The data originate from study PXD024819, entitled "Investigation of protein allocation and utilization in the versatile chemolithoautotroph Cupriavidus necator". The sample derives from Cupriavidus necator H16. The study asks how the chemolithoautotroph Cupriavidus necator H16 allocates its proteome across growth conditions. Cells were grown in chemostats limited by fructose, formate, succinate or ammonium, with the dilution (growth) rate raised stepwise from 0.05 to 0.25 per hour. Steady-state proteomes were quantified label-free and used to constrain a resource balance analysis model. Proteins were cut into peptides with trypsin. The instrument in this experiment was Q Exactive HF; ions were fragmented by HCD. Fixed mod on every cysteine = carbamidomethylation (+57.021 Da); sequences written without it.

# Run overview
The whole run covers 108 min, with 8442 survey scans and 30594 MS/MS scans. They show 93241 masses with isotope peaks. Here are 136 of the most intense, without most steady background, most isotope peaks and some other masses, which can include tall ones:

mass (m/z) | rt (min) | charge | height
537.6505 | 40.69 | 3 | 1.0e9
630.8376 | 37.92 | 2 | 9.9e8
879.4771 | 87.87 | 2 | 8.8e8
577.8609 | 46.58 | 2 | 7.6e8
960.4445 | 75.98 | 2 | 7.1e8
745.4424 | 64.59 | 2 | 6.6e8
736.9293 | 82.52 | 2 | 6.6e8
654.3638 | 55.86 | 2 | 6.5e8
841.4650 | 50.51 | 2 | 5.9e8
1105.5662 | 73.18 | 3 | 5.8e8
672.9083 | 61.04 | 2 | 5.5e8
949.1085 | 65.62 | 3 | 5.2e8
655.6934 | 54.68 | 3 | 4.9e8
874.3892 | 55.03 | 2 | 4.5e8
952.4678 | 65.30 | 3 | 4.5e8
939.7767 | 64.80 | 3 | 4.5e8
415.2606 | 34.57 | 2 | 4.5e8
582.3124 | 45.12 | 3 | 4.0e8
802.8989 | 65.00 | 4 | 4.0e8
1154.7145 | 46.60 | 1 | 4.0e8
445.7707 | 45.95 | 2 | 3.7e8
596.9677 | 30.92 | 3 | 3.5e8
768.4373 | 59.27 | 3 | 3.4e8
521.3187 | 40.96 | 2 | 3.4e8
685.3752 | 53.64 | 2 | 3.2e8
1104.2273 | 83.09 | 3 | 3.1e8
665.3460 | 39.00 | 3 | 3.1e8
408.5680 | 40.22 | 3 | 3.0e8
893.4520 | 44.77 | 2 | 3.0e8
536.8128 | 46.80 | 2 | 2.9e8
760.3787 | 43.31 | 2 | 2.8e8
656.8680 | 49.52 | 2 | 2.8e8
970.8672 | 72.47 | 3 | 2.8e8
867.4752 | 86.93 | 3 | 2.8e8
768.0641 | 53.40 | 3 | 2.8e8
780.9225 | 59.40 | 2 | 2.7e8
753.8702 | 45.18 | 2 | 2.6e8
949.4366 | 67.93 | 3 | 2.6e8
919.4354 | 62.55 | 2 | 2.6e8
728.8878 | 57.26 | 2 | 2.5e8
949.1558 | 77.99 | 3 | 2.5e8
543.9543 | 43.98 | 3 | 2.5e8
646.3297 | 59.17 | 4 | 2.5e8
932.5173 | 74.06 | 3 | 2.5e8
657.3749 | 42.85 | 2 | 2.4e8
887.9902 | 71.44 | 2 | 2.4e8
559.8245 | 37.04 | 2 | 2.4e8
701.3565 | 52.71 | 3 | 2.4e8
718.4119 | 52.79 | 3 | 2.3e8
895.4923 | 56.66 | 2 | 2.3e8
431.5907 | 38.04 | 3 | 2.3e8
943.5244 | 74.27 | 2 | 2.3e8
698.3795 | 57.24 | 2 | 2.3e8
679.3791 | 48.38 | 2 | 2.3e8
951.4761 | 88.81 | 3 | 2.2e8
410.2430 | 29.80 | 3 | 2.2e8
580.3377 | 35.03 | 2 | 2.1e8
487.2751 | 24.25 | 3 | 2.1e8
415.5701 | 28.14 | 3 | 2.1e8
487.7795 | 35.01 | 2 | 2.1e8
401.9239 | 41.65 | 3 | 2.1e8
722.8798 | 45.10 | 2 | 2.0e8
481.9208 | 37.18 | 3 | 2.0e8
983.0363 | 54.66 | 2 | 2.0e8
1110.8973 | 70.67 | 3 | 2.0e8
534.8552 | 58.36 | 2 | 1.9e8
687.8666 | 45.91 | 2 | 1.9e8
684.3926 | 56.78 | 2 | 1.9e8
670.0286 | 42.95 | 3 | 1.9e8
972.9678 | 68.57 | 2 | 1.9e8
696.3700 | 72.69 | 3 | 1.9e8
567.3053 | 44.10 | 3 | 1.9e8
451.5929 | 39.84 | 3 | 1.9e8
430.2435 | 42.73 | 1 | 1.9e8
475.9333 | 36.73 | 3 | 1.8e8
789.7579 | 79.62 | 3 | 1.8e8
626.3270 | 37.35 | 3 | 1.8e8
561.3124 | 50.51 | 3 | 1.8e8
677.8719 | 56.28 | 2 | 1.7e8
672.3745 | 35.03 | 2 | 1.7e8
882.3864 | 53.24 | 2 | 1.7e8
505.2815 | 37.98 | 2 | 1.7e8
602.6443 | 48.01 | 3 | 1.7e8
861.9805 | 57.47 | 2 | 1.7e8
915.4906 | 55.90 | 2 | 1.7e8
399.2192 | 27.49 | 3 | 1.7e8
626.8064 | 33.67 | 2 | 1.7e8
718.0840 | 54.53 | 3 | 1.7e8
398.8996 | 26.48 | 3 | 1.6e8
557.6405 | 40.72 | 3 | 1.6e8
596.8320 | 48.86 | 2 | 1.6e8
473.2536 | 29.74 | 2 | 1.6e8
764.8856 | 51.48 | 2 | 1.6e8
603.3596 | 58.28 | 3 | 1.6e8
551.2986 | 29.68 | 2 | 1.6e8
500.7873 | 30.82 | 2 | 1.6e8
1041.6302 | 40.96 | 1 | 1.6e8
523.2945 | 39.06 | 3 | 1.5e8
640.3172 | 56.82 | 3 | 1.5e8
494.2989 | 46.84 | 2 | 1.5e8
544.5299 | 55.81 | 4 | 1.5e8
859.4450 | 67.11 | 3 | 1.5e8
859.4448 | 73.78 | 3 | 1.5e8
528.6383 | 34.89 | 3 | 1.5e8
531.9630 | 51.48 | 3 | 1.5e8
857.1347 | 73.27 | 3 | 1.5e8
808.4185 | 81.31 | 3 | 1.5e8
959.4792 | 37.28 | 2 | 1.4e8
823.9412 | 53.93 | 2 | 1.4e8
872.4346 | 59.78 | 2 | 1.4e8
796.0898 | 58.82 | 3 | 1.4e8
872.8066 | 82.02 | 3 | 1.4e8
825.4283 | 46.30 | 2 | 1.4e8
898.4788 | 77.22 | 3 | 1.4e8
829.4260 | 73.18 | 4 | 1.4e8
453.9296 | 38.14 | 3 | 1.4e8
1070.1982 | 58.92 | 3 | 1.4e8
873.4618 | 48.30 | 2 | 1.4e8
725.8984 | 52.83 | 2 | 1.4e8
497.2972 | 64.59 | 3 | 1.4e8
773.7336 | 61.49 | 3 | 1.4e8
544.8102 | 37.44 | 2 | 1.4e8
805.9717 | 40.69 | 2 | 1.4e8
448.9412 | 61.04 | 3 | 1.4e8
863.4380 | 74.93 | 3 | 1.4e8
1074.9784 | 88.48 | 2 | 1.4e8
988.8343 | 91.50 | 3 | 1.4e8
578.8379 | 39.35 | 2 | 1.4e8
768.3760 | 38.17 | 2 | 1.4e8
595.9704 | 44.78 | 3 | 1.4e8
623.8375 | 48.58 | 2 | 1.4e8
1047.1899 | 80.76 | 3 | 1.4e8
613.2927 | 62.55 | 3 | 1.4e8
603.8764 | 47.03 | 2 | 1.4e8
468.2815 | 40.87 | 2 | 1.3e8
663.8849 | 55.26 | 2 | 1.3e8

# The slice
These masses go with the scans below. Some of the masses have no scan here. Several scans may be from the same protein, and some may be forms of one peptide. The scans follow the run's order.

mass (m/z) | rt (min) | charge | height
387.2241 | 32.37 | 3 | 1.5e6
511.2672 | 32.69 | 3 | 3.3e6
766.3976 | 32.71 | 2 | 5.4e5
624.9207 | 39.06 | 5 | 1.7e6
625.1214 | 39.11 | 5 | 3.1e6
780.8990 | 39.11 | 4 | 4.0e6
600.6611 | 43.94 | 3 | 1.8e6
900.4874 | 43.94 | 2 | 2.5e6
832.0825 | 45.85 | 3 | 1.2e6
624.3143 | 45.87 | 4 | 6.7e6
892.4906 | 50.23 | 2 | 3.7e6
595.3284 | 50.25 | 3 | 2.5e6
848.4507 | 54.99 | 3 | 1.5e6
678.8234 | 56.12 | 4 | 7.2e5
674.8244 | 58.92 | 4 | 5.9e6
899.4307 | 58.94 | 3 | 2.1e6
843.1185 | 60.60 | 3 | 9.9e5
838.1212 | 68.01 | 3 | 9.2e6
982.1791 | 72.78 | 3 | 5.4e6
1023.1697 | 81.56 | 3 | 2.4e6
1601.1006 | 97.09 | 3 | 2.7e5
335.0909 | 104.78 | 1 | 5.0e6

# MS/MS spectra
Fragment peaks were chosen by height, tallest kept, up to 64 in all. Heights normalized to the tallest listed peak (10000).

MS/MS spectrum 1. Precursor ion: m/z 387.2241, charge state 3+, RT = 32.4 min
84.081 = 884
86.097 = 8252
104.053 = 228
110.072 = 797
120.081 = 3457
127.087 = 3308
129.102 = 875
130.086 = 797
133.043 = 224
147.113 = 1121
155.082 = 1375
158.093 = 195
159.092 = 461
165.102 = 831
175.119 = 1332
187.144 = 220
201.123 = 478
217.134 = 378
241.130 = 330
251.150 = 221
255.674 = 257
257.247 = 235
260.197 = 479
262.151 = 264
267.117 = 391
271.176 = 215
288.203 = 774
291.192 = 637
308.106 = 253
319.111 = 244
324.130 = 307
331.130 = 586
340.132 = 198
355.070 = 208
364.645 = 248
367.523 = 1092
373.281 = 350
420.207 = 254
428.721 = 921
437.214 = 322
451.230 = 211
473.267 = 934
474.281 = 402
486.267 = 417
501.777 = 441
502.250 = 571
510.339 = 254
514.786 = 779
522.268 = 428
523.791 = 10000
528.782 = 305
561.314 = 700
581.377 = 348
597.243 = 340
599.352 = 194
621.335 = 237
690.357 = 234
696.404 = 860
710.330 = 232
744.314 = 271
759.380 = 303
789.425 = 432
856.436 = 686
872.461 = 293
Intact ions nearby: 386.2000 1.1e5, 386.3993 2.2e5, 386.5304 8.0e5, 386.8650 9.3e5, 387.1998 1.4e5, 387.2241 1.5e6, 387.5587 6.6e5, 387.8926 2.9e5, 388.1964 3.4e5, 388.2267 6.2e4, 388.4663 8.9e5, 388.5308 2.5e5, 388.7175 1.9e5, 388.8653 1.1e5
Top candidate: ITRVESWLR
Posterior probability: 99%
Other candidates: none close
Peak assignments:
imm L/I	86.10
y1-17	158.09
imm W	159.09
y1	175.12
a2	187.14
y2-17	271.18
y2	288.20
y7^2+	473.27
y3	474.28
int TRVE	486.27
y8-18^2+	514.79
y8^2+	523.79
y4	561.31
b5	599.35
y5	690.36
y6	789.43
b7	872.46

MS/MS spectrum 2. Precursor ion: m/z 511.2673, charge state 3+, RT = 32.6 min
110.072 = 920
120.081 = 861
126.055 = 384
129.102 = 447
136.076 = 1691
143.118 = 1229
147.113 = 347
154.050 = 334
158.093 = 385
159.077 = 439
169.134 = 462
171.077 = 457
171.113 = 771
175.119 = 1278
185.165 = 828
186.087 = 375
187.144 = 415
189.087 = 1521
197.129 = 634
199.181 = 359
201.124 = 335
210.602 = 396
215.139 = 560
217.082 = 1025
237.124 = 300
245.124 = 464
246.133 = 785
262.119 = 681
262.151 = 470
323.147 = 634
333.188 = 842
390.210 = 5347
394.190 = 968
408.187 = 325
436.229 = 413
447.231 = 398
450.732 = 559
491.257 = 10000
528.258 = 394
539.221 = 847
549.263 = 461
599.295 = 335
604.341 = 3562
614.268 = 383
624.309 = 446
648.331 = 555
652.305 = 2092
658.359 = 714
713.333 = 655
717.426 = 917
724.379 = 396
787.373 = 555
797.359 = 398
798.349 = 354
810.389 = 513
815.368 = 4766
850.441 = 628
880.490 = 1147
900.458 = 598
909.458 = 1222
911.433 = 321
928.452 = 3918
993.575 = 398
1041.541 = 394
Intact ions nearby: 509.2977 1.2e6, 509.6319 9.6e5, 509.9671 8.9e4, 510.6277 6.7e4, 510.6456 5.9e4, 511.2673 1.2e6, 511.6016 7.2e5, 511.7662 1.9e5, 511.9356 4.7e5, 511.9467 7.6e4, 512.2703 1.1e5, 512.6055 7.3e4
Top candidate: SEANHLYIITGASR
Posterior probability: 99%
Other candidates: none close
Peak assignments:
imm H	110.07
imm Y	136.08
y1-17	158.09
int TG	159.08
y1	175.12
int AN	186.09
int IT-28	187.14
a2	189.09
int IT-18	197.13
int IT	215.14
b2	217.08
y5-18^2+	237.12
y2-17	245.12
y5^2+	246.13
y2	262.15
int ANH	323.15
y3	333.19
y4	390.21
b7^2+	408.19
int ANHL	436.23
y5	491.26
int NHLY	528.26
b5	539.22
y6	604.34
a6	624.31
b6	652.31
y12^2+	658.36
y7	717.43
a7	787.37
b7-18	797.36
b7-17	798.35
b7	815.37
y8	880.49
a8	900.46
b8-17	911.43
b8	928.45
y9	993.58
b9	1041.54

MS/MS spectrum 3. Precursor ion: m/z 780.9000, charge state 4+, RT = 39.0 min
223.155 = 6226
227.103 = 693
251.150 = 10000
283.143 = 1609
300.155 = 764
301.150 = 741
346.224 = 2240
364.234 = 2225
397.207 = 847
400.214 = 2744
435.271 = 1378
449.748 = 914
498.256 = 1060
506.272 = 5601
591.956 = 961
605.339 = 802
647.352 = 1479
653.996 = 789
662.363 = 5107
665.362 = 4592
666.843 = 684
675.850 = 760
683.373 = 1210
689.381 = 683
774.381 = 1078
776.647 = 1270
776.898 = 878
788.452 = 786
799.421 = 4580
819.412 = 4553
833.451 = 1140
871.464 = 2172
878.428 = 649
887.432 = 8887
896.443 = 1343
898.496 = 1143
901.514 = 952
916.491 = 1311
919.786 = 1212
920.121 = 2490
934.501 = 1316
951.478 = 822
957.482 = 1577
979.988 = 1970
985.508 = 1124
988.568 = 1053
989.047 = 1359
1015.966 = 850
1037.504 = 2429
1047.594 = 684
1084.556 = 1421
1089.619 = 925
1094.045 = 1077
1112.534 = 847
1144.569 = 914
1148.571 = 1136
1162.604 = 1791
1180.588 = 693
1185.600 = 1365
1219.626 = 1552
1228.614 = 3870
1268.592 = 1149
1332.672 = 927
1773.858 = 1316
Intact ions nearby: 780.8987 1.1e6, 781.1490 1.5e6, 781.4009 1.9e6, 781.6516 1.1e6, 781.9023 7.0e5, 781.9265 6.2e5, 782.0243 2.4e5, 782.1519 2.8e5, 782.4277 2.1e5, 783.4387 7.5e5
Top candidate: HLIATEPATIDGKPESQFTGEVHGVPSFR
Posterior probability: 99%
Other candidates: none close
Peak assignments:
a2	223.16
int EP	227.10
b2	251.15
int DGK	301.15
b3-18	346.22
b3	364.23
y7^2+	400.21
b4	435.27
y8^2+	449.75
int PATID	498.26
y4	506.27
y16^3+	591.96
y5	605.34
b6-18	647.35
y6	662.36
b6	665.36
y12^2+	666.84
y14^2+	774.38
precursor-17^4+	776.65
precursor-17^4+ iso1	776.90
y7	799.42
y23^3+	819.41
b8	833.45
y16-18^2+	878.43
y16^2+	887.43
y8	898.50
b9-18	916.49
y26^3+	919.79
y26^3+ iso1	920.12
b9	934.50
y17^2+	951.48
y27^3+	957.48
y18^2+	979.99
y19^2+	1037.50
y10	1084.56
y20^2+	1094.05
y21^2+	1144.57
b11	1162.60
y11	1185.60
b12	1219.63
y23^2+	1228.61
y12	1332.67
y16	1773.86

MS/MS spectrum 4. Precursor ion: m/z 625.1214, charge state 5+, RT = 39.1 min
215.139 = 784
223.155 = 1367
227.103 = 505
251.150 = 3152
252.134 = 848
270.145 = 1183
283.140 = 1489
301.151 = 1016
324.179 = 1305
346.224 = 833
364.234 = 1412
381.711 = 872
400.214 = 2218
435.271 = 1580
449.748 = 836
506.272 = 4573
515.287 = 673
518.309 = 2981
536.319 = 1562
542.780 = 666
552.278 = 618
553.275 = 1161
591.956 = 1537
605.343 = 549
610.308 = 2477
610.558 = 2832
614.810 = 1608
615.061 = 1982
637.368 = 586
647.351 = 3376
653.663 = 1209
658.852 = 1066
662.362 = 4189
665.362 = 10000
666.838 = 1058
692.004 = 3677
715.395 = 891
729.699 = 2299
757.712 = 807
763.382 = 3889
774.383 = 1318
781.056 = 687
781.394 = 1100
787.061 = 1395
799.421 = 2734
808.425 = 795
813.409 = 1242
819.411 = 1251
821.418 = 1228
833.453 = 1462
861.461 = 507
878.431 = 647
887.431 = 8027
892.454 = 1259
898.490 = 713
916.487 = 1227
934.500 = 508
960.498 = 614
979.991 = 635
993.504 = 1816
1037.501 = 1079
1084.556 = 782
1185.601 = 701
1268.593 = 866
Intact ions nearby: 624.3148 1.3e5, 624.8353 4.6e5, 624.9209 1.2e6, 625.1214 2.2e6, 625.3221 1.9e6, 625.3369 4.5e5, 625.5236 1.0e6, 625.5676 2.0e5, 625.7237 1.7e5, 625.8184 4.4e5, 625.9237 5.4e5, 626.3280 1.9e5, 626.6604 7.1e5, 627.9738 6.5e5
Top candidate: HLIATEPATIDGKPESQFTGEVHGVPSFR at M+1
Posterior probability: 99%
Other candidates: none close
Peak assignments:
int TI	215.14
a2	223.16
int EP	227.10
b2	251.15
int PAT-18	252.13
int PAT	270.15
int DGK	301.15
b6-18^2+	324.18
b3-18	346.22
b3	364.23
b7^2+	381.71
y7^2+	400.21
b4	435.27
y8^2+	449.75
y4	506.27
b10-18^2+	515.29
b5-18	518.31
b5	536.32
y10^2+	542.78
y26^5+	552.28
y16^3+	591.96
y5	605.34
a6	637.37
b6-18	647.35
y18^3+	653.66
y6	662.36
b6	665.36
y12^2+	666.84
y19^3+	692.00
y20^3+	729.70
y21^3+	763.38
y14^2+	774.38
y22^3+	787.06
y7	799.42
y23^3+	819.41
b8	833.45
y16-18^2+	878.43
y16^2+	887.43
y8	898.49
b9-18	916.49
b9	934.50
y18^2+	979.99
y19^2+	1037.50
y10	1084.56
y11	1185.60

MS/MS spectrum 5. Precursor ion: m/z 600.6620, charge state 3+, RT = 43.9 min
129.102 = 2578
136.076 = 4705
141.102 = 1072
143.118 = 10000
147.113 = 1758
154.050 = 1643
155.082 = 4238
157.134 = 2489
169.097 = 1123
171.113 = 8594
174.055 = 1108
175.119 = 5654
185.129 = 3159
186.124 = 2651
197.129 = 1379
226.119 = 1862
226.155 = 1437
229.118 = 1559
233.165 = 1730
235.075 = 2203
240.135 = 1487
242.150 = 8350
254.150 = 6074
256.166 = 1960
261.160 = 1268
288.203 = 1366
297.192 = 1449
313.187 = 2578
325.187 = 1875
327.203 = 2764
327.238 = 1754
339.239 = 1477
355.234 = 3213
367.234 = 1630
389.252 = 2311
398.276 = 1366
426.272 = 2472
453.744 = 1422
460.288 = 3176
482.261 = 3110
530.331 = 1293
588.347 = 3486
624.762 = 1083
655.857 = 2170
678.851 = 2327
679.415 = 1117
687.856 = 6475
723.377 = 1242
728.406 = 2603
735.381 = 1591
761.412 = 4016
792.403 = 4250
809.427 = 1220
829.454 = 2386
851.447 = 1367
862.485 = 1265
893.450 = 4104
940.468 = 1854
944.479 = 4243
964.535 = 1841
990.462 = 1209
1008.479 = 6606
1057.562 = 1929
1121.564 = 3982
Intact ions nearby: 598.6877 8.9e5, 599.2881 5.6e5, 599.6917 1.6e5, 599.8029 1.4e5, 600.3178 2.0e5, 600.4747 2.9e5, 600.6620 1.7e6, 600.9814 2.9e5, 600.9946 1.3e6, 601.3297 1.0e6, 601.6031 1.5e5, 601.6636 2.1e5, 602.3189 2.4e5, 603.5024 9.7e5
Top candidate: AVALAPGVIDTGM[Oxidation]QATIR
Posterior probability: 99%
Other candidates: none close
Peak assignments:
int AP-28	141.10
a2	143.12
int PG	155.08
int AL-28	157.13
int AP	169.10
b2	171.11
y1	175.12
int AL	185.13
y3-18^2+	186.12
int APG	226.12
int ID	229.12
b3	242.15
int PGV	254.15
int ALA	256.17
y2	288.20
int APGV	325.19
a4	327.24
b4	355.23
int PGVI	367.23
y3	389.25
a5	398.28
b5	426.27
y4	460.29
int PGVID	482.26
y5	588.35
y13-64^2+	655.86
y13-18^2+	678.85
b8	679.42
y13^2+	687.86
y14^2+	723.38
y7-64	728.41
y6	735.38
y7	792.40
y8-64	829.45
y8	893.45
y9-64	944.48
y9-18	990.46
y9	1008.48
y10-64	1057.56
y10	1121.56

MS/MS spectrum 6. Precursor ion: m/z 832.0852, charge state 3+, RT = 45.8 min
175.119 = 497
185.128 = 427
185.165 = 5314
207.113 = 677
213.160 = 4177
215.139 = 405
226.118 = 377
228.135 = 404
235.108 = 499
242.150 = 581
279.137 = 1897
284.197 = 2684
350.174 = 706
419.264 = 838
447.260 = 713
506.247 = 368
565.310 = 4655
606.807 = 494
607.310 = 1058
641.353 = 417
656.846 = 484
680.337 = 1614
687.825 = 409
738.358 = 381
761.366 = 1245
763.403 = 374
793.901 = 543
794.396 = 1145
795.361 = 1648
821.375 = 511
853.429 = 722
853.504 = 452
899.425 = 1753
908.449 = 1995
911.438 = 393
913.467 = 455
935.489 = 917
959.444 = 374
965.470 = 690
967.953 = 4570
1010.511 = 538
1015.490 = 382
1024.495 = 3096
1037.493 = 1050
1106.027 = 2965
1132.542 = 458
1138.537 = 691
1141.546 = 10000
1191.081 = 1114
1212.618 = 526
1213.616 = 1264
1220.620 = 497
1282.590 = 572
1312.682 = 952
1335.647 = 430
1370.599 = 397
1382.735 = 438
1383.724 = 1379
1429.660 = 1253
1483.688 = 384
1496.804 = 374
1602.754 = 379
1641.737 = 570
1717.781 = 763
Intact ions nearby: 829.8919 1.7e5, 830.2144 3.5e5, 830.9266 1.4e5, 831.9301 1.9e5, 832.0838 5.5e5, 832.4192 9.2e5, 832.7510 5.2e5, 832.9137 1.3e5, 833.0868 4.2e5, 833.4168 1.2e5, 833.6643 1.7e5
Top candidate: IVAYLHRPDFGSTELDDLRNY
Posterior probability: 99%
Other candidates: none close
Peak assignments:
a2	185.17
int AY-28	207.11
b2	213.16
int AY	235.11
b3	284.20
a4	419.26
b4	447.26
int HRPD	506.25
y4	565.31
y5	680.34
y19^3+	761.37
b14^2+	793.90
y6	795.36
y14^2+	821.38
b7	853.50
y15^2+	899.43
y7	908.45
y16-17^2+	959.44
b17^2+	965.47
y16^2+	967.95
y17-18^2+	1015.49
y17^2+	1024.50
y8	1037.49
y18^2+	1106.03
y19-18^2+	1132.54
y9	1138.54
y19^2+	1141.55
y20^2+	1191.08
y11	1282.59
y12	1429.66
y14	1641.74

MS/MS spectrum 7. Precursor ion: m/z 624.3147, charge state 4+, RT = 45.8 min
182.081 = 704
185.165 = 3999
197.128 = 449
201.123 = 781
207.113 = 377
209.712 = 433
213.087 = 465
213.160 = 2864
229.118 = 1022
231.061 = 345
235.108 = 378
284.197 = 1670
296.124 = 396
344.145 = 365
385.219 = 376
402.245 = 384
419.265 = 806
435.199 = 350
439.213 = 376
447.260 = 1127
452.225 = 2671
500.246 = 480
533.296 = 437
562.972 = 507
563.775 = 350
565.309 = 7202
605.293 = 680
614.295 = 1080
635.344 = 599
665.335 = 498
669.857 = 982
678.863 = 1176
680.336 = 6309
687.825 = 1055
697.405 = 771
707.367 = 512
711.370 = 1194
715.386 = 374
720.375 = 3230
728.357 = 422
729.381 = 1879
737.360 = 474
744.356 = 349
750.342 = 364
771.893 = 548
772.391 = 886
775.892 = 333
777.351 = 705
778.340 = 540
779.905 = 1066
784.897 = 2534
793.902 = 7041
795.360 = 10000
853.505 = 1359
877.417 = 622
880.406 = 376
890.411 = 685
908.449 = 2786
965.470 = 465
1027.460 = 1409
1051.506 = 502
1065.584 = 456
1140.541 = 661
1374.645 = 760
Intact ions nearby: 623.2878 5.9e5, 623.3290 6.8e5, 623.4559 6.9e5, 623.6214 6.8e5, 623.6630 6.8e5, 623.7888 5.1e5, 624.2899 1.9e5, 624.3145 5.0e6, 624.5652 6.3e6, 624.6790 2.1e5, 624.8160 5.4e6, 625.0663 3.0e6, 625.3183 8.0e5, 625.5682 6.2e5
The same neutral mass as scan 6, in a different charge state and at about the same time. Shared peaks include that scan's b4, b7, b14^2+, b17^2+, y4, y5, y6 and y7.
Top candidate: IVAYLHRPDFGSTELDDLRNY
Posterior probability: 99%
Other candidates: none close
Peak assignments:
y1	182.08
a2	185.17
int LD-28	201.12
int AY-28	207.11
int PD	213.09
b2	213.16
int LD	229.12
int DD	231.06
int AY	235.11
b3	284.20
y2	296.12
int LDD	344.15
int DLR	385.22
a4	419.27
y3-17	435.20
b4	447.26
y3	452.23
int DDLR	500.25
b9^2+	533.30
y4	565.31
b11^2+	635.34
b12-18^2+	669.86
b12^2+	678.86
y5	680.34
b6	697.41
b13-18^2+	720.38
b13^2+	729.38
y6-18	777.35
y6-17	778.34
b14-18^2+	784.90
b14^2+	793.90
y6	795.36
b7	853.51
y15-18^2+	890.41
y7	908.45
b17^2+	965.47
b9	1065.58

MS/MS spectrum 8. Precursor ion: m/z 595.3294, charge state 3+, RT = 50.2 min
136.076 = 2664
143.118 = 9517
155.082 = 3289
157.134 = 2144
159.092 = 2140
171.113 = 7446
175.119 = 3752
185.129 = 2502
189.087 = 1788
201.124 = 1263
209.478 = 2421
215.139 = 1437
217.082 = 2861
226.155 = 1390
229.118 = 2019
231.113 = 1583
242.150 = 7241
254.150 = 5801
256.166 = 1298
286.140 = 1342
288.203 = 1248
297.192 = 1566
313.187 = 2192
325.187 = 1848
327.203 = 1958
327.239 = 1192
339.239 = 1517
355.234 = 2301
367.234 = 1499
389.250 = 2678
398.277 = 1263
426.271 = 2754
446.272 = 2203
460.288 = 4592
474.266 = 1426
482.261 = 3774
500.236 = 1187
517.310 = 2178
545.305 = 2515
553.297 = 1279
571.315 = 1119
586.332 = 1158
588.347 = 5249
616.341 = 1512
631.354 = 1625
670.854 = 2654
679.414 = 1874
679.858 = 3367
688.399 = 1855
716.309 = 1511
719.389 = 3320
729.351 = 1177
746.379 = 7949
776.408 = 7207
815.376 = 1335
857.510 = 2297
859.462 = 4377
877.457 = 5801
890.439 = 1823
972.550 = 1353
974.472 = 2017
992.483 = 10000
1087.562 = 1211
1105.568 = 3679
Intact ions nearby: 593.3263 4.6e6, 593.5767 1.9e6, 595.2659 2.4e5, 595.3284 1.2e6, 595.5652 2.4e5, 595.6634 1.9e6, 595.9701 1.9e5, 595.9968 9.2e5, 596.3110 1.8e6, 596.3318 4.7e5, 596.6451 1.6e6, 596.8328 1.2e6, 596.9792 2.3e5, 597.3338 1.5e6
Relative to scan 5, this peptide measures about 16.00 Da lighter. Shared peaks include that scan's b4, b5, b8, y1, y2, y3, y4 and y5. Shifted by that mass: scan 5's y6 to 719.39, y7 to 776.41, y8 to 877.46, y9 to 992.48, y10 to 1105.57.
Top candidate: AVALAPGVIDTGMQATIR
Posterior probability: 99%
Other candidates: none close
Peak assignments:
a2	143.12
int PG	155.08
int AL-28	157.13
b2	171.11
y1	175.12
int AL	185.13
int DT-28	189.09
int ID-28	201.12
int TI	215.14
int DT	217.08
int ID	229.12
b3	242.15
int PGV	254.15
int ALA	256.17
y2	288.20
int APGV	325.19
a4	327.24
b4	355.23
int PGVI	367.23
y3	389.25
a5	398.28
b5	426.27
y4	460.29
int PGVID	482.26
y5-17	571.32
y5	588.35
y13-18^2+	670.85
b8	679.41
y13^2+	679.86
y6	719.39
y7	776.41
y8	877.46
y9-18	974.47
y9	992.48
y10-18	1087.56
y10	1105.57

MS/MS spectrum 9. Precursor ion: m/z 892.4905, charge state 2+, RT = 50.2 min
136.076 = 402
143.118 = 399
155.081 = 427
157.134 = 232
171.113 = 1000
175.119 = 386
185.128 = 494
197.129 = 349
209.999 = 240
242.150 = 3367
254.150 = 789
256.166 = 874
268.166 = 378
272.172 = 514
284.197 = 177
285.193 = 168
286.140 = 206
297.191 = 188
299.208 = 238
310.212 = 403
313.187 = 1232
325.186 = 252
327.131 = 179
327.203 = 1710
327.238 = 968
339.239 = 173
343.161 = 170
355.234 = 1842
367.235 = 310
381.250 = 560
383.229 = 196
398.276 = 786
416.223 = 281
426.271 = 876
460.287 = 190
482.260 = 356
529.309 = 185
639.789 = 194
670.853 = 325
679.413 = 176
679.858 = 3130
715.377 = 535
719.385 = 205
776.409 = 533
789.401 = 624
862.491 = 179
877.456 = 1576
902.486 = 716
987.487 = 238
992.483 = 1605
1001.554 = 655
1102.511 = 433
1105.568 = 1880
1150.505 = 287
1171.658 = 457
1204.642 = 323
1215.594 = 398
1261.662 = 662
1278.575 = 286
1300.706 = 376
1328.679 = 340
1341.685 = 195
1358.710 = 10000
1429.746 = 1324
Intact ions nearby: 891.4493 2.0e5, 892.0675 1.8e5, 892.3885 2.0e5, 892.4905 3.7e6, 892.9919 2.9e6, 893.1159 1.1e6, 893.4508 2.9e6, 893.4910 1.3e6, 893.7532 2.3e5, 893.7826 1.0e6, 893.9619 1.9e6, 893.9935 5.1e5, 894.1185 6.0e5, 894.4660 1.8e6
The same neutral mass as scan 8, in a different charge state and at about the same time. The peaks in common include scan 8's y1, y4, y6, y7, y8, y9, y10 and y13^2+.
Top candidate: AVALAPGVIDTGMQATIR
Posterior probability: 99%
Other candidates: none close
Peak assignments:
a2	143.12
int PG	155.08
int AL-28	157.13
b2	171.11
y1	175.12
int AL	185.13
b3	242.15
int PGV	254.15
int ALA	256.17
int VAL	284.20
int APGV	325.19
a4	327.24
b4	355.23
int PGVI	367.24
a5	398.28
b5	426.27
y4	460.29
int PGVID	482.26
y13-18^2+	670.85
b8	679.41
y13^2+	679.86
y14^2+	715.38
y6	719.39
y7	776.41
y8	877.46
y9	992.48
y10	1105.57
y11	1204.64
y12	1261.66
y13-17	1341.69
y13	1358.71
y14	1429.75
Looks chimeric with: ENTIIIDGAGDAAAIEGR [z=2] - y11 987.49, y12 1102.51, y13 1215.59, y14 1328.68

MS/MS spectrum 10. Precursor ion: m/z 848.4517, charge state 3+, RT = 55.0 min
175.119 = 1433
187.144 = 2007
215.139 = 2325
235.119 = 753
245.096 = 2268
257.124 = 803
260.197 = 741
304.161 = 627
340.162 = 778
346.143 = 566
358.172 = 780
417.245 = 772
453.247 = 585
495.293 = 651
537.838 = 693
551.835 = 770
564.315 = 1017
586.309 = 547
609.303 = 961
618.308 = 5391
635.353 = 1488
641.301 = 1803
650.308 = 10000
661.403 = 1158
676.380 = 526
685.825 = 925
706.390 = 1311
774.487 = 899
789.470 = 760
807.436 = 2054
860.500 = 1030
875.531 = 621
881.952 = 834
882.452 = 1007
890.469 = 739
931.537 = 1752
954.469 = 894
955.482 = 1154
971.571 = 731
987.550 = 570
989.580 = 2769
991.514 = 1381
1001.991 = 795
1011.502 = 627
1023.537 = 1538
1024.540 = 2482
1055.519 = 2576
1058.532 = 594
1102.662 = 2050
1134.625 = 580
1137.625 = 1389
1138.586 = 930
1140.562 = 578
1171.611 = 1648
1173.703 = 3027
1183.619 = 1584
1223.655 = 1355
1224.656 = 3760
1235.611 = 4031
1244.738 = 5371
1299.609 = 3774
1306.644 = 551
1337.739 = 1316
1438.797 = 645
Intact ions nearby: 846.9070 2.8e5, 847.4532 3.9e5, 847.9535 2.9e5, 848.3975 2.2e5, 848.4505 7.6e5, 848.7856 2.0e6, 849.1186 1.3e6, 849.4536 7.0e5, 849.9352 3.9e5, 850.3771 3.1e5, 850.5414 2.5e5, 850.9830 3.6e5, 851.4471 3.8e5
Top candidate: TLVPHLLTNLAAPM[Oxidation]TM[Oxidation]TAAFLER
Posterior probability: 99%
Other candidates: none close
Peak assignments:
y1	175.12
a2	187.14
b2	215.14
int PH	235.12
int PM[Oxidation]	245.10
y2	304.16
int PM[Oxidation]T	346.14
y3	417.25
b9^2+	495.29
b10^2+	551.84
y4	564.32
y11-64^2+	618.31
y5	635.35
y11-18^2+	641.30
y11^2+	650.31
b6	661.40
int PHLLTN	676.38
y12^2+	685.83
y6	706.39
b7	774.49
y7	807.44
b8	875.53
y8-64	890.47
y8	954.47
b9-18	971.57
b9	989.58
y9	1055.52
y19-17^2+	1058.53
b10	1102.66
b11	1173.70
y11-64	1235.61
b12	1244.74
y11	1299.61
y12-64	1306.64

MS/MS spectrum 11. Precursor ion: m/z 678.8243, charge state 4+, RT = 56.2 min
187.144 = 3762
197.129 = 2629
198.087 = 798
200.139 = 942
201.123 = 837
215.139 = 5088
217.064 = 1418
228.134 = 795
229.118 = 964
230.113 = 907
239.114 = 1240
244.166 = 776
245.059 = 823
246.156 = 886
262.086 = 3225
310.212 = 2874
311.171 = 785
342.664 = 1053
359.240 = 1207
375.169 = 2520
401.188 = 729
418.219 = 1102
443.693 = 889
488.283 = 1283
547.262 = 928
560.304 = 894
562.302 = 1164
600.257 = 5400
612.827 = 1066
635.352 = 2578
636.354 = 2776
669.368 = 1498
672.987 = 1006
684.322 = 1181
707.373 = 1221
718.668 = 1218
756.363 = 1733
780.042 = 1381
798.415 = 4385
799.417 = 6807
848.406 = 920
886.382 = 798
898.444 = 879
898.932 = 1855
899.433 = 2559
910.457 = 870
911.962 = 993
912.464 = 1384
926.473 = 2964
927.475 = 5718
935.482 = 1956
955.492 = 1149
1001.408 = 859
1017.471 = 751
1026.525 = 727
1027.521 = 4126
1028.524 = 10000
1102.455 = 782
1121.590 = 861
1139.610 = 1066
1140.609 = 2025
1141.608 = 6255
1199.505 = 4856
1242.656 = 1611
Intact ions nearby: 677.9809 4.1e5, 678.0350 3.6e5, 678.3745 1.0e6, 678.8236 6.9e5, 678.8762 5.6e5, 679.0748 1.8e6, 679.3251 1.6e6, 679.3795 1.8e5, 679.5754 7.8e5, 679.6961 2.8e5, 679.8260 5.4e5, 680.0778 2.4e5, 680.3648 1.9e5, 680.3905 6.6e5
Top candidate: M[Oxidation]NLALFDLDHTLIPTDSDHEWGR
Posterior probability: 99%
Other candidates: none close
Peak assignments:
b2-64	198.09
b2-17	245.06
b2	262.09
b3-64	311.17
y5^2+	342.66
b3	375.17
y3	418.22
y7^2+	443.69
y4	547.26
y10^2+	600.26
y5	684.32
y18^3+	718.67
y19^3+	756.36
y20^3+	780.04
y7	886.38
y8	1001.41
y9	1102.46
y10	1199.51
Looks chimeric with: LTLTQYFELAR [z=2] - b2 215.14, y2 246.16, y3 359.24, y4 488.28, y5 635.35, y6 798.42, y7 926.47, y8 1027.52, y9 1140.61

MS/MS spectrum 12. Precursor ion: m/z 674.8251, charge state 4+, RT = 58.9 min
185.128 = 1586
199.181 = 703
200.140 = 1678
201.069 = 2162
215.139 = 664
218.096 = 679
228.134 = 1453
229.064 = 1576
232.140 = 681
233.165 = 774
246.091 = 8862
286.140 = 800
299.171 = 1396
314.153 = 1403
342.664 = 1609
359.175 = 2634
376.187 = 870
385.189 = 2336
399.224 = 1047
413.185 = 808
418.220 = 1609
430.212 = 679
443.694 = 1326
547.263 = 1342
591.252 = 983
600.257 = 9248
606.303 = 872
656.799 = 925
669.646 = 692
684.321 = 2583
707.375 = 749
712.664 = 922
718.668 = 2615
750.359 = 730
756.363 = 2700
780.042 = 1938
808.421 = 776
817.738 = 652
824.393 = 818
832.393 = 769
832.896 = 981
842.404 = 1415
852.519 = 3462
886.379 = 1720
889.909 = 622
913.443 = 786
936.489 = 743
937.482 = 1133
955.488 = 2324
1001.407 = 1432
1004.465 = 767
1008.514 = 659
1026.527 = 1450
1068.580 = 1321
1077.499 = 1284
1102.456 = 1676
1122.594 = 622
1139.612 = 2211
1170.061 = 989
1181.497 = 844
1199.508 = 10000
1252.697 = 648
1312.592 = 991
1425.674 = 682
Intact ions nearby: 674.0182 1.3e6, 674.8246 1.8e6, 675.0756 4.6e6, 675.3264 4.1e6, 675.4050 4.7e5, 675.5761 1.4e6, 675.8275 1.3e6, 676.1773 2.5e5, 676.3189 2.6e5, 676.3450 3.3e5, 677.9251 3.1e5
Relative to scan 11, this peptide measures about 16.00 Da lighter. Recurring here: scan 11's y7^2+, y8, y9, y10, y10^2+, y18^3+, y19^3+ and y20^3+. Moved by the same mass: that scan's b2 to 246.09, b3 to 359.18.
Top candidate: MNLALFDLDHTLIPTDSDHEWGR
Posterior probability: 99%
Other candidates: none close
Peak assignments:
int LA	185.13
int NL-28	200.14
int TL	215.14
a2	218.10
int NL	228.13
b2-17	229.06
y2	232.14
b2	246.09
int NLA	299.17
y5^2+	342.66
b3	359.18
int LFD	376.19
b4-17	413.19
y3	418.22
b4	430.21
y7^2+	443.69
y4	547.26
y10-18^2+	591.25
y10^2+	600.26
y11^2+	656.80
y17^3+	669.65
y5	684.32
y18^3+	718.67
y19^3+	756.36
y20^3+	780.04
y21^3+	817.74
y14^2+	832.39
y14^2+ iso1	832.90
y7	886.38
y15^2+	889.91
y8	1001.41
y18^2+	1077.50
y9	1102.46
y10-18	1181.50
y10	1199.51
y11	1312.59
y12	1425.67

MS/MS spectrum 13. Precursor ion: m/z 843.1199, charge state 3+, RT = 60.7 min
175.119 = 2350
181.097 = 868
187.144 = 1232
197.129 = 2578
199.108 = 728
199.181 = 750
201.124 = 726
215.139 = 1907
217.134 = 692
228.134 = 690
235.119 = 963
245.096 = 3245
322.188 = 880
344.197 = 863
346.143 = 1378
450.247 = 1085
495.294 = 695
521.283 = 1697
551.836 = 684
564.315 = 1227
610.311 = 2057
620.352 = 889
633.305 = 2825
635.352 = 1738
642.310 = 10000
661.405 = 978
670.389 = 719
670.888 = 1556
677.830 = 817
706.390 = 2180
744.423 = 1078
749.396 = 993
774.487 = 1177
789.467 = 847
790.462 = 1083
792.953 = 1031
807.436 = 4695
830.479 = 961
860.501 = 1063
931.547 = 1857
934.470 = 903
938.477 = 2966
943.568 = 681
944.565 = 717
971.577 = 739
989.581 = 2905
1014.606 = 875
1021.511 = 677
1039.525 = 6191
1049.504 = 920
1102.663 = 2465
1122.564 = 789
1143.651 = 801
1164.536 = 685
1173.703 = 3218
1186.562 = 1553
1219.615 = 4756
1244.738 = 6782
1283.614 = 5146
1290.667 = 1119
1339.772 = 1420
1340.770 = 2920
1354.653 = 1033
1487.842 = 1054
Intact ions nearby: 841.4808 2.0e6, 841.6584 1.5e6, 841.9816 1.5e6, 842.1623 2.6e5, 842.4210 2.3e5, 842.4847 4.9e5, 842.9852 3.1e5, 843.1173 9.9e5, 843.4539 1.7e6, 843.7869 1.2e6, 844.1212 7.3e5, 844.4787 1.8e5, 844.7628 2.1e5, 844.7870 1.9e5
Against scan 10, the neutral mass is about 16.00 Da lighter. Recurring here: that scan's b10^2+, b11, b12, y1, y4, y5, y6 and y7. Moved by the same mass, divided by the ion's charge: scan 10's y8 to 938.48, y9 to 1039.53, y11 to 1283.61, y11^2+ to 642.31, y12^2+ to 677.83.
Top candidate: TLVPHLLTNLAAPM[Oxidation]TMTAAFLER
Posterior probability: 99%
Other candidates: none close
Peak assignments:
y1	175.12
a2	187.14
b2-18	197.13
b2	215.14
int NL	228.13
int PH	235.12
int PM[Oxidation]	245.10
int PM[Oxidation]T	346.14
b9^2+	495.29
b10^2+	551.84
y4	564.32
y11-64^2+	610.31
y11-18^2+	633.31
y5	635.35
y11^2+	642.31
b6	661.41
y12^2+	677.83
y6	706.39
b7	774.49
y7	807.44
y8	938.48
b9-18	971.58
b9	989.58
y9-18	1021.51
y9	1039.53
b10	1102.66
y10-64	1122.56
b11	1173.70
y10	1186.56
y11-64	1219.62
b12	1244.74
y11	1283.61
y12	1354.65

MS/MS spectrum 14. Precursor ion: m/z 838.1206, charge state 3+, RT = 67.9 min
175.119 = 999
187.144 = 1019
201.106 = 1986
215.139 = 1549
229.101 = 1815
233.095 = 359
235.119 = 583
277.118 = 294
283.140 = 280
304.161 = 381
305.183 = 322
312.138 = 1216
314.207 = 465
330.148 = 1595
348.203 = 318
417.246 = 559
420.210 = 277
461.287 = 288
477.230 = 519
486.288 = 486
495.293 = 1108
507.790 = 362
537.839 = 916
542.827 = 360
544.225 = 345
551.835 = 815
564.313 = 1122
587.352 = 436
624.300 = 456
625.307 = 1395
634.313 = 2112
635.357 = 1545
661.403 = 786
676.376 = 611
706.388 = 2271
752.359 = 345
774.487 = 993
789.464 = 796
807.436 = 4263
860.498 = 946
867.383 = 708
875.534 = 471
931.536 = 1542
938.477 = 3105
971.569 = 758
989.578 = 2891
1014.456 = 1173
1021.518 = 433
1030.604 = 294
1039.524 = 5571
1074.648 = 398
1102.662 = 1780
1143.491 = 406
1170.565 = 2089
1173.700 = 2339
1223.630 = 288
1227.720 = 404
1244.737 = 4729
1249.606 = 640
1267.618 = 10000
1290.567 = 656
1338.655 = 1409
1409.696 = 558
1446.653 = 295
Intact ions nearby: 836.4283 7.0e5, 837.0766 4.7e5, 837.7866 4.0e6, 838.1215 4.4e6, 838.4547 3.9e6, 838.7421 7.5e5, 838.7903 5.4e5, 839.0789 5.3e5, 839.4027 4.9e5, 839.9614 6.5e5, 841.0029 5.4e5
Top candidate: TLVPHLLTNLAAPMTMTAAFLER at M+1
Posterior probability: 99%
Other candidates: none close
Peak assignments:
y1	175.12
a2	187.14
int PM-28	201.11
b2	215.14
int PM	229.10
int MT	233.10
int PH	235.12
y2	304.16
int PMT-18	312.14
b3	314.21
int PMT	330.15
int PHL	348.20
y3	417.25
int PHLL	461.29
b9-18^2+	486.29
b9^2+	495.29
b10-18^2+	542.83
b10^2+	551.84
y4	564.31
b11^2+	587.35
y11-18^2+	625.31
y11^2+	634.31
y5	635.36
b6	661.40
int PHLLTN	676.38
y6	706.39
b7	774.49
y7	807.44
b8	875.53
y8	938.48
b9-18	971.57
b9	989.58
y9-18	1021.52
y9	1039.52
b10	1102.66
y10	1170.57
b11	1173.70
b12-17	1227.72
b12	1244.74
y11-18	1249.61
y11	1267.62
y12	1338.66
y13	1409.70

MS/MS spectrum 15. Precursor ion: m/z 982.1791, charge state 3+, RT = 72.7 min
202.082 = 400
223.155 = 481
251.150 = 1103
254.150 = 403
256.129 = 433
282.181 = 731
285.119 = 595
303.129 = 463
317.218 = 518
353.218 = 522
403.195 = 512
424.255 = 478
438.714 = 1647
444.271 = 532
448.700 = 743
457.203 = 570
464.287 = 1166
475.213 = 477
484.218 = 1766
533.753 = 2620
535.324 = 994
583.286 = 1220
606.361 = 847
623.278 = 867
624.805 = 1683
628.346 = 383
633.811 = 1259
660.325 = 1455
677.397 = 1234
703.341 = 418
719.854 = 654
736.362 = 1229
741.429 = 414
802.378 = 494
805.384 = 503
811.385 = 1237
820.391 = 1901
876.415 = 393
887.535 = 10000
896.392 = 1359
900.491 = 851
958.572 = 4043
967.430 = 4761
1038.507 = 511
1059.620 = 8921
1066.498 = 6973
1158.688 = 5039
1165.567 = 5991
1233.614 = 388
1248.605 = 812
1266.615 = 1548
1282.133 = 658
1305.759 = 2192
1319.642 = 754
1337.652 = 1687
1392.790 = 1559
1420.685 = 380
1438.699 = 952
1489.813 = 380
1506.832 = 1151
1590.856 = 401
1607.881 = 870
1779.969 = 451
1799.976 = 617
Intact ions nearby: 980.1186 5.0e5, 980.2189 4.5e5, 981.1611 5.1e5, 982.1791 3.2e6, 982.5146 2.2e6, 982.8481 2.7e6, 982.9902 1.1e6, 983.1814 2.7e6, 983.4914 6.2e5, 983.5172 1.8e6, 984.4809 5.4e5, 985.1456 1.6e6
Top candidate: HLEAGDLCAVVTATNSFVTAPIAAAFGIK
Posterior probability: 99%
Other candidates: none close
Peak assignments:
int NS	202.08
a2	223.16
b2	251.15
int API	282.18
int TNS-18	285.12
int TNS	303.13
y3	317.22
int APIA	353.22
int PIAAA	424.26
y9^2+	444.27
b8^2+	448.70
y4	464.29
b9-18^2+	475.21
b9^2+	484.22
b10^2+	533.75
y5	535.32
b11^2+	583.29
y6	606.36
b6	623.28
b12-18^2+	624.81
b12^2+	633.81
b13-18^2+	660.33
y7	677.40
b14^2+	719.85
b7	736.36
b16-18^2+	811.39
b16^2+	820.39
y9	887.54
b8	896.39
y10	958.57
b9	967.43
a10	1038.51
y11	1059.62
b10	1066.50
y12	1158.69
b11	1165.57
b12-18	1248.61
b12	1266.62
y13	1305.76
b13-18	1319.64
b13	1337.65
y14	1392.79
b14-18	1420.69
b14	1438.70
y15-17	1489.81
y15	1506.83
y16-17	1590.86
y16	1607.88
y18	1779.97

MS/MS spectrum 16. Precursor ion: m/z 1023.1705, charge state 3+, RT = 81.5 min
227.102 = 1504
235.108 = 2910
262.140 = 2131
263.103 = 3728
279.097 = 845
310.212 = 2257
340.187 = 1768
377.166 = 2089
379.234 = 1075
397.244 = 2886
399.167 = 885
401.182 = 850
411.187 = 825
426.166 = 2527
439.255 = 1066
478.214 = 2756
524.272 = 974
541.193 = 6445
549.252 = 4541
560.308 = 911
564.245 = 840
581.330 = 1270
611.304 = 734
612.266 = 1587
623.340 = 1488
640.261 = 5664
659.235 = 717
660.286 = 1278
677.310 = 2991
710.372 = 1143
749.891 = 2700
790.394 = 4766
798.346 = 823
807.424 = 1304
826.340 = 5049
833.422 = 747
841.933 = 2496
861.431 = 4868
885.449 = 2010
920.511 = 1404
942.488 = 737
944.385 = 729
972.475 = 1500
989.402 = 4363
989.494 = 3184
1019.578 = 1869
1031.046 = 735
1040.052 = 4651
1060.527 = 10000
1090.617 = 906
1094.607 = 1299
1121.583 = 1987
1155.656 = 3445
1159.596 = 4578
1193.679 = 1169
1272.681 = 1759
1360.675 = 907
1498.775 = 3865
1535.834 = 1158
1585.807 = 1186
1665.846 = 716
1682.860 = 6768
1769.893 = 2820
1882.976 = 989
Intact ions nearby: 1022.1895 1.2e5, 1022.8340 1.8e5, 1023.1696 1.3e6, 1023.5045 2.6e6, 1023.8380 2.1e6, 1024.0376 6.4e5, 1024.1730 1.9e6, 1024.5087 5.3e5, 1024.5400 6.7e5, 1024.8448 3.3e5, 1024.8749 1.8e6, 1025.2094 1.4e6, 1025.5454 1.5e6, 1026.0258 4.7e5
Top candidate: DFYDVWYPVLSPSPELVAQALQATDDK
Posterior probability: 99%
Other candidates: none close
Peak assignments:
int PE	227.10
a2	235.11
y2	262.14
b2	263.10
int YD	279.10
int PVL	310.21
int PEL	340.19
y3	377.17
int PVLS	397.24
int DVW	401.18
int PSPE	411.19
b3	426.17
int PELV	439.26
y4	478.21
int PSPEL	524.27
b4	541.19
y5	549.25
int YDVW	564.25
int PVLSPS	581.33
a5	612.27
int PSPELV	623.34
b5	640.26
y6-17	660.29
y6	677.31
y14^2+	749.89
y7	790.39
a6	798.35
b6	826.34
y16-17^2+	833.42
y16^2+	841.93
y8	861.43
y17^2+	885.45
b7	989.40
y9	989.49
y20-18^2+	1031.05
y20^2+	1040.05
y10	1060.53
y21^2+	1121.58
y11	1159.60
y12	1272.68
y14	1498.78
y15	1585.81
y16-17	1665.85
y16	1682.86
y17	1769.89
y18	1882.98

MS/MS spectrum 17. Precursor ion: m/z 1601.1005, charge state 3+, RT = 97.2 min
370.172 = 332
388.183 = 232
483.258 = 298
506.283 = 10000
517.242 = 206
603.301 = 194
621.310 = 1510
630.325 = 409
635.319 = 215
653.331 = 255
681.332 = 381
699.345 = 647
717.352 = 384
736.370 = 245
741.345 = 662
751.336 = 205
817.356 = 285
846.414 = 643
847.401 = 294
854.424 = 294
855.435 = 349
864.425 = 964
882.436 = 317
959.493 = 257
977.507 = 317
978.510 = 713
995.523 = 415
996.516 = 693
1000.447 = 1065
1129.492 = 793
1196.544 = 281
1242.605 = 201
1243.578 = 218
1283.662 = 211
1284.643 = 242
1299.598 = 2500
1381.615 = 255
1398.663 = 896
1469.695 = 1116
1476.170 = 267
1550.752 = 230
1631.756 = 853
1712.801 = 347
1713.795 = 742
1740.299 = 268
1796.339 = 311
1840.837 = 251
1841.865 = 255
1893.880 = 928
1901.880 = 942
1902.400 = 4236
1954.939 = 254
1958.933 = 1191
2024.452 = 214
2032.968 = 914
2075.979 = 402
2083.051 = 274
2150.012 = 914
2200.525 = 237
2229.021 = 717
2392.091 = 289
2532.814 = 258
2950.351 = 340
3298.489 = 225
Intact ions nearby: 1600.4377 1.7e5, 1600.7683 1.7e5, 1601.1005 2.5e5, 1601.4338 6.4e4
Top candidate: unassigned

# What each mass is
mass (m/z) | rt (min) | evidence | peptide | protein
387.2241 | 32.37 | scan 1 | ITRVESWLR | HAD-IB family hydrolase (A0AAE6DHA8)
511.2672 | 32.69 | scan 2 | SEANHLYIITGASR | Dehydrogenase, related to short-chain alcohol dehydrogenases (Q0KCG2)
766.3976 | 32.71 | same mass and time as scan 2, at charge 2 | SEANHLYIITGASR | Dehydrogenase, related to short-chain alcohol dehydrogenases (Q0KCG2)
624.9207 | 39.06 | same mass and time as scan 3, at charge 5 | HLIATEPATIDGKPESQFTGEVHGVPSFR | HAD-IB family hydrolase (A0AAE6DHA8)
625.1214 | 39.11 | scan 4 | HLIATEPATIDGKPESQFTGEVHGVPSFR at M+1 | HAD-IB family hydrolase (A0AAE6DHA8)
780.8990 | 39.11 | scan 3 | HLIATEPATIDGKPESQFTGEVHGVPSFR | HAD-IB family hydrolase (A0AAE6DHA8)
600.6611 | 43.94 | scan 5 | AVALAPGVIDTGM[Oxidation]QATIR | Dehydrogenase, related to short-chain alcohol dehydrogenases (Q0KCG2)
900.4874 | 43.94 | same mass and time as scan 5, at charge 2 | AVALAPGVIDTGM[Oxidation]QATIR | Dehydrogenase, related to short-chain alcohol dehydrogenases (Q0KCG2)
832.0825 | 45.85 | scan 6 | IVAYLHRPDFGSTELDDLRNY | Dehydrogenase, related to short-chain alcohol dehydrogenases (Q0KCG2)
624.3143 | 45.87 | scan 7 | IVAYLHRPDFGSTELDDLRNY | Dehydrogenase, related to short-chain alcohol dehydrogenases (Q0KCG2)
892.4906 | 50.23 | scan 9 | AVALAPGVIDTGMQATIR | Dehydrogenase, related to short-chain alcohol dehydrogenases (Q0KCG2)
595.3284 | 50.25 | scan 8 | AVALAPGVIDTGMQATIR | Dehydrogenase, related to short-chain alcohol dehydrogenases (Q0KCG2)
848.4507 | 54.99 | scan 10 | TLVPHLLTNLAAPM[Oxidation]TM[Oxidation]TAAFLER | Dehydrogenase, related to short-chain alcohol dehydrogenases (Q0KCG2)
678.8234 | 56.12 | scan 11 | M[Oxidation]NLALFDLDHTLIPTDSDHEWGR | HAD-IB family hydrolase (A0AAE6DHA8)
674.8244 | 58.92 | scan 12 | MNLALFDLDHTLIPTDSDHEWGR | HAD-IB family hydrolase (A0AAE6DHA8)
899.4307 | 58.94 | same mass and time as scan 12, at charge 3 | MNLALFDLDHTLIPTDSDHEWGR | HAD-IB family hydrolase (A0AAE6DHA8)
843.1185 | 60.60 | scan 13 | TLVPHLLTNLAAPM[Oxidation]TMTAAFLER | Dehydrogenase, related to short-chain alcohol dehydrogenases (Q0KCG2)
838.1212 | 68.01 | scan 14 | TLVPHLLTNLAAPMTMTAAFLER at M+1 | Dehydrogenase, related to short-chain alcohol dehydrogenases (Q0KCG2)
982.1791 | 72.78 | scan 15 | HLEAGDLCAVVTATNSFVTAPIAAAFGIK | HAD-IB family hydrolase (A0AAE6DHA8)
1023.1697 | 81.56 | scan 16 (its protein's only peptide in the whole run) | DFYDVWYPVLSPSPELVAQALQATDDK | DUF488 family protein (Q0K5Z7) (rests on one peptide)
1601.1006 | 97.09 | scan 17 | unassigned | -
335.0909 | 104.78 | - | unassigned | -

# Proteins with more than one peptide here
- Scans 1, 3, 4, 11, 12 and 15: 4 peptides of HAD-IB family hydrolase (E6A55_15695, A0AAE6DHA8). These scans cover residues 1-23, 100-157 and 161-169 of its 224 residues.
- Scans 2, 5, 6, 7, 8, 9, 10, 13 and 14: 4 peptides of Dehydrogenase, related to short-chain alcohol dehydrogenases (H16_A1168, Q0KCG2). These scans cover residues 2-15, 107-129, 186-203 and 232-252 of its 252 residues.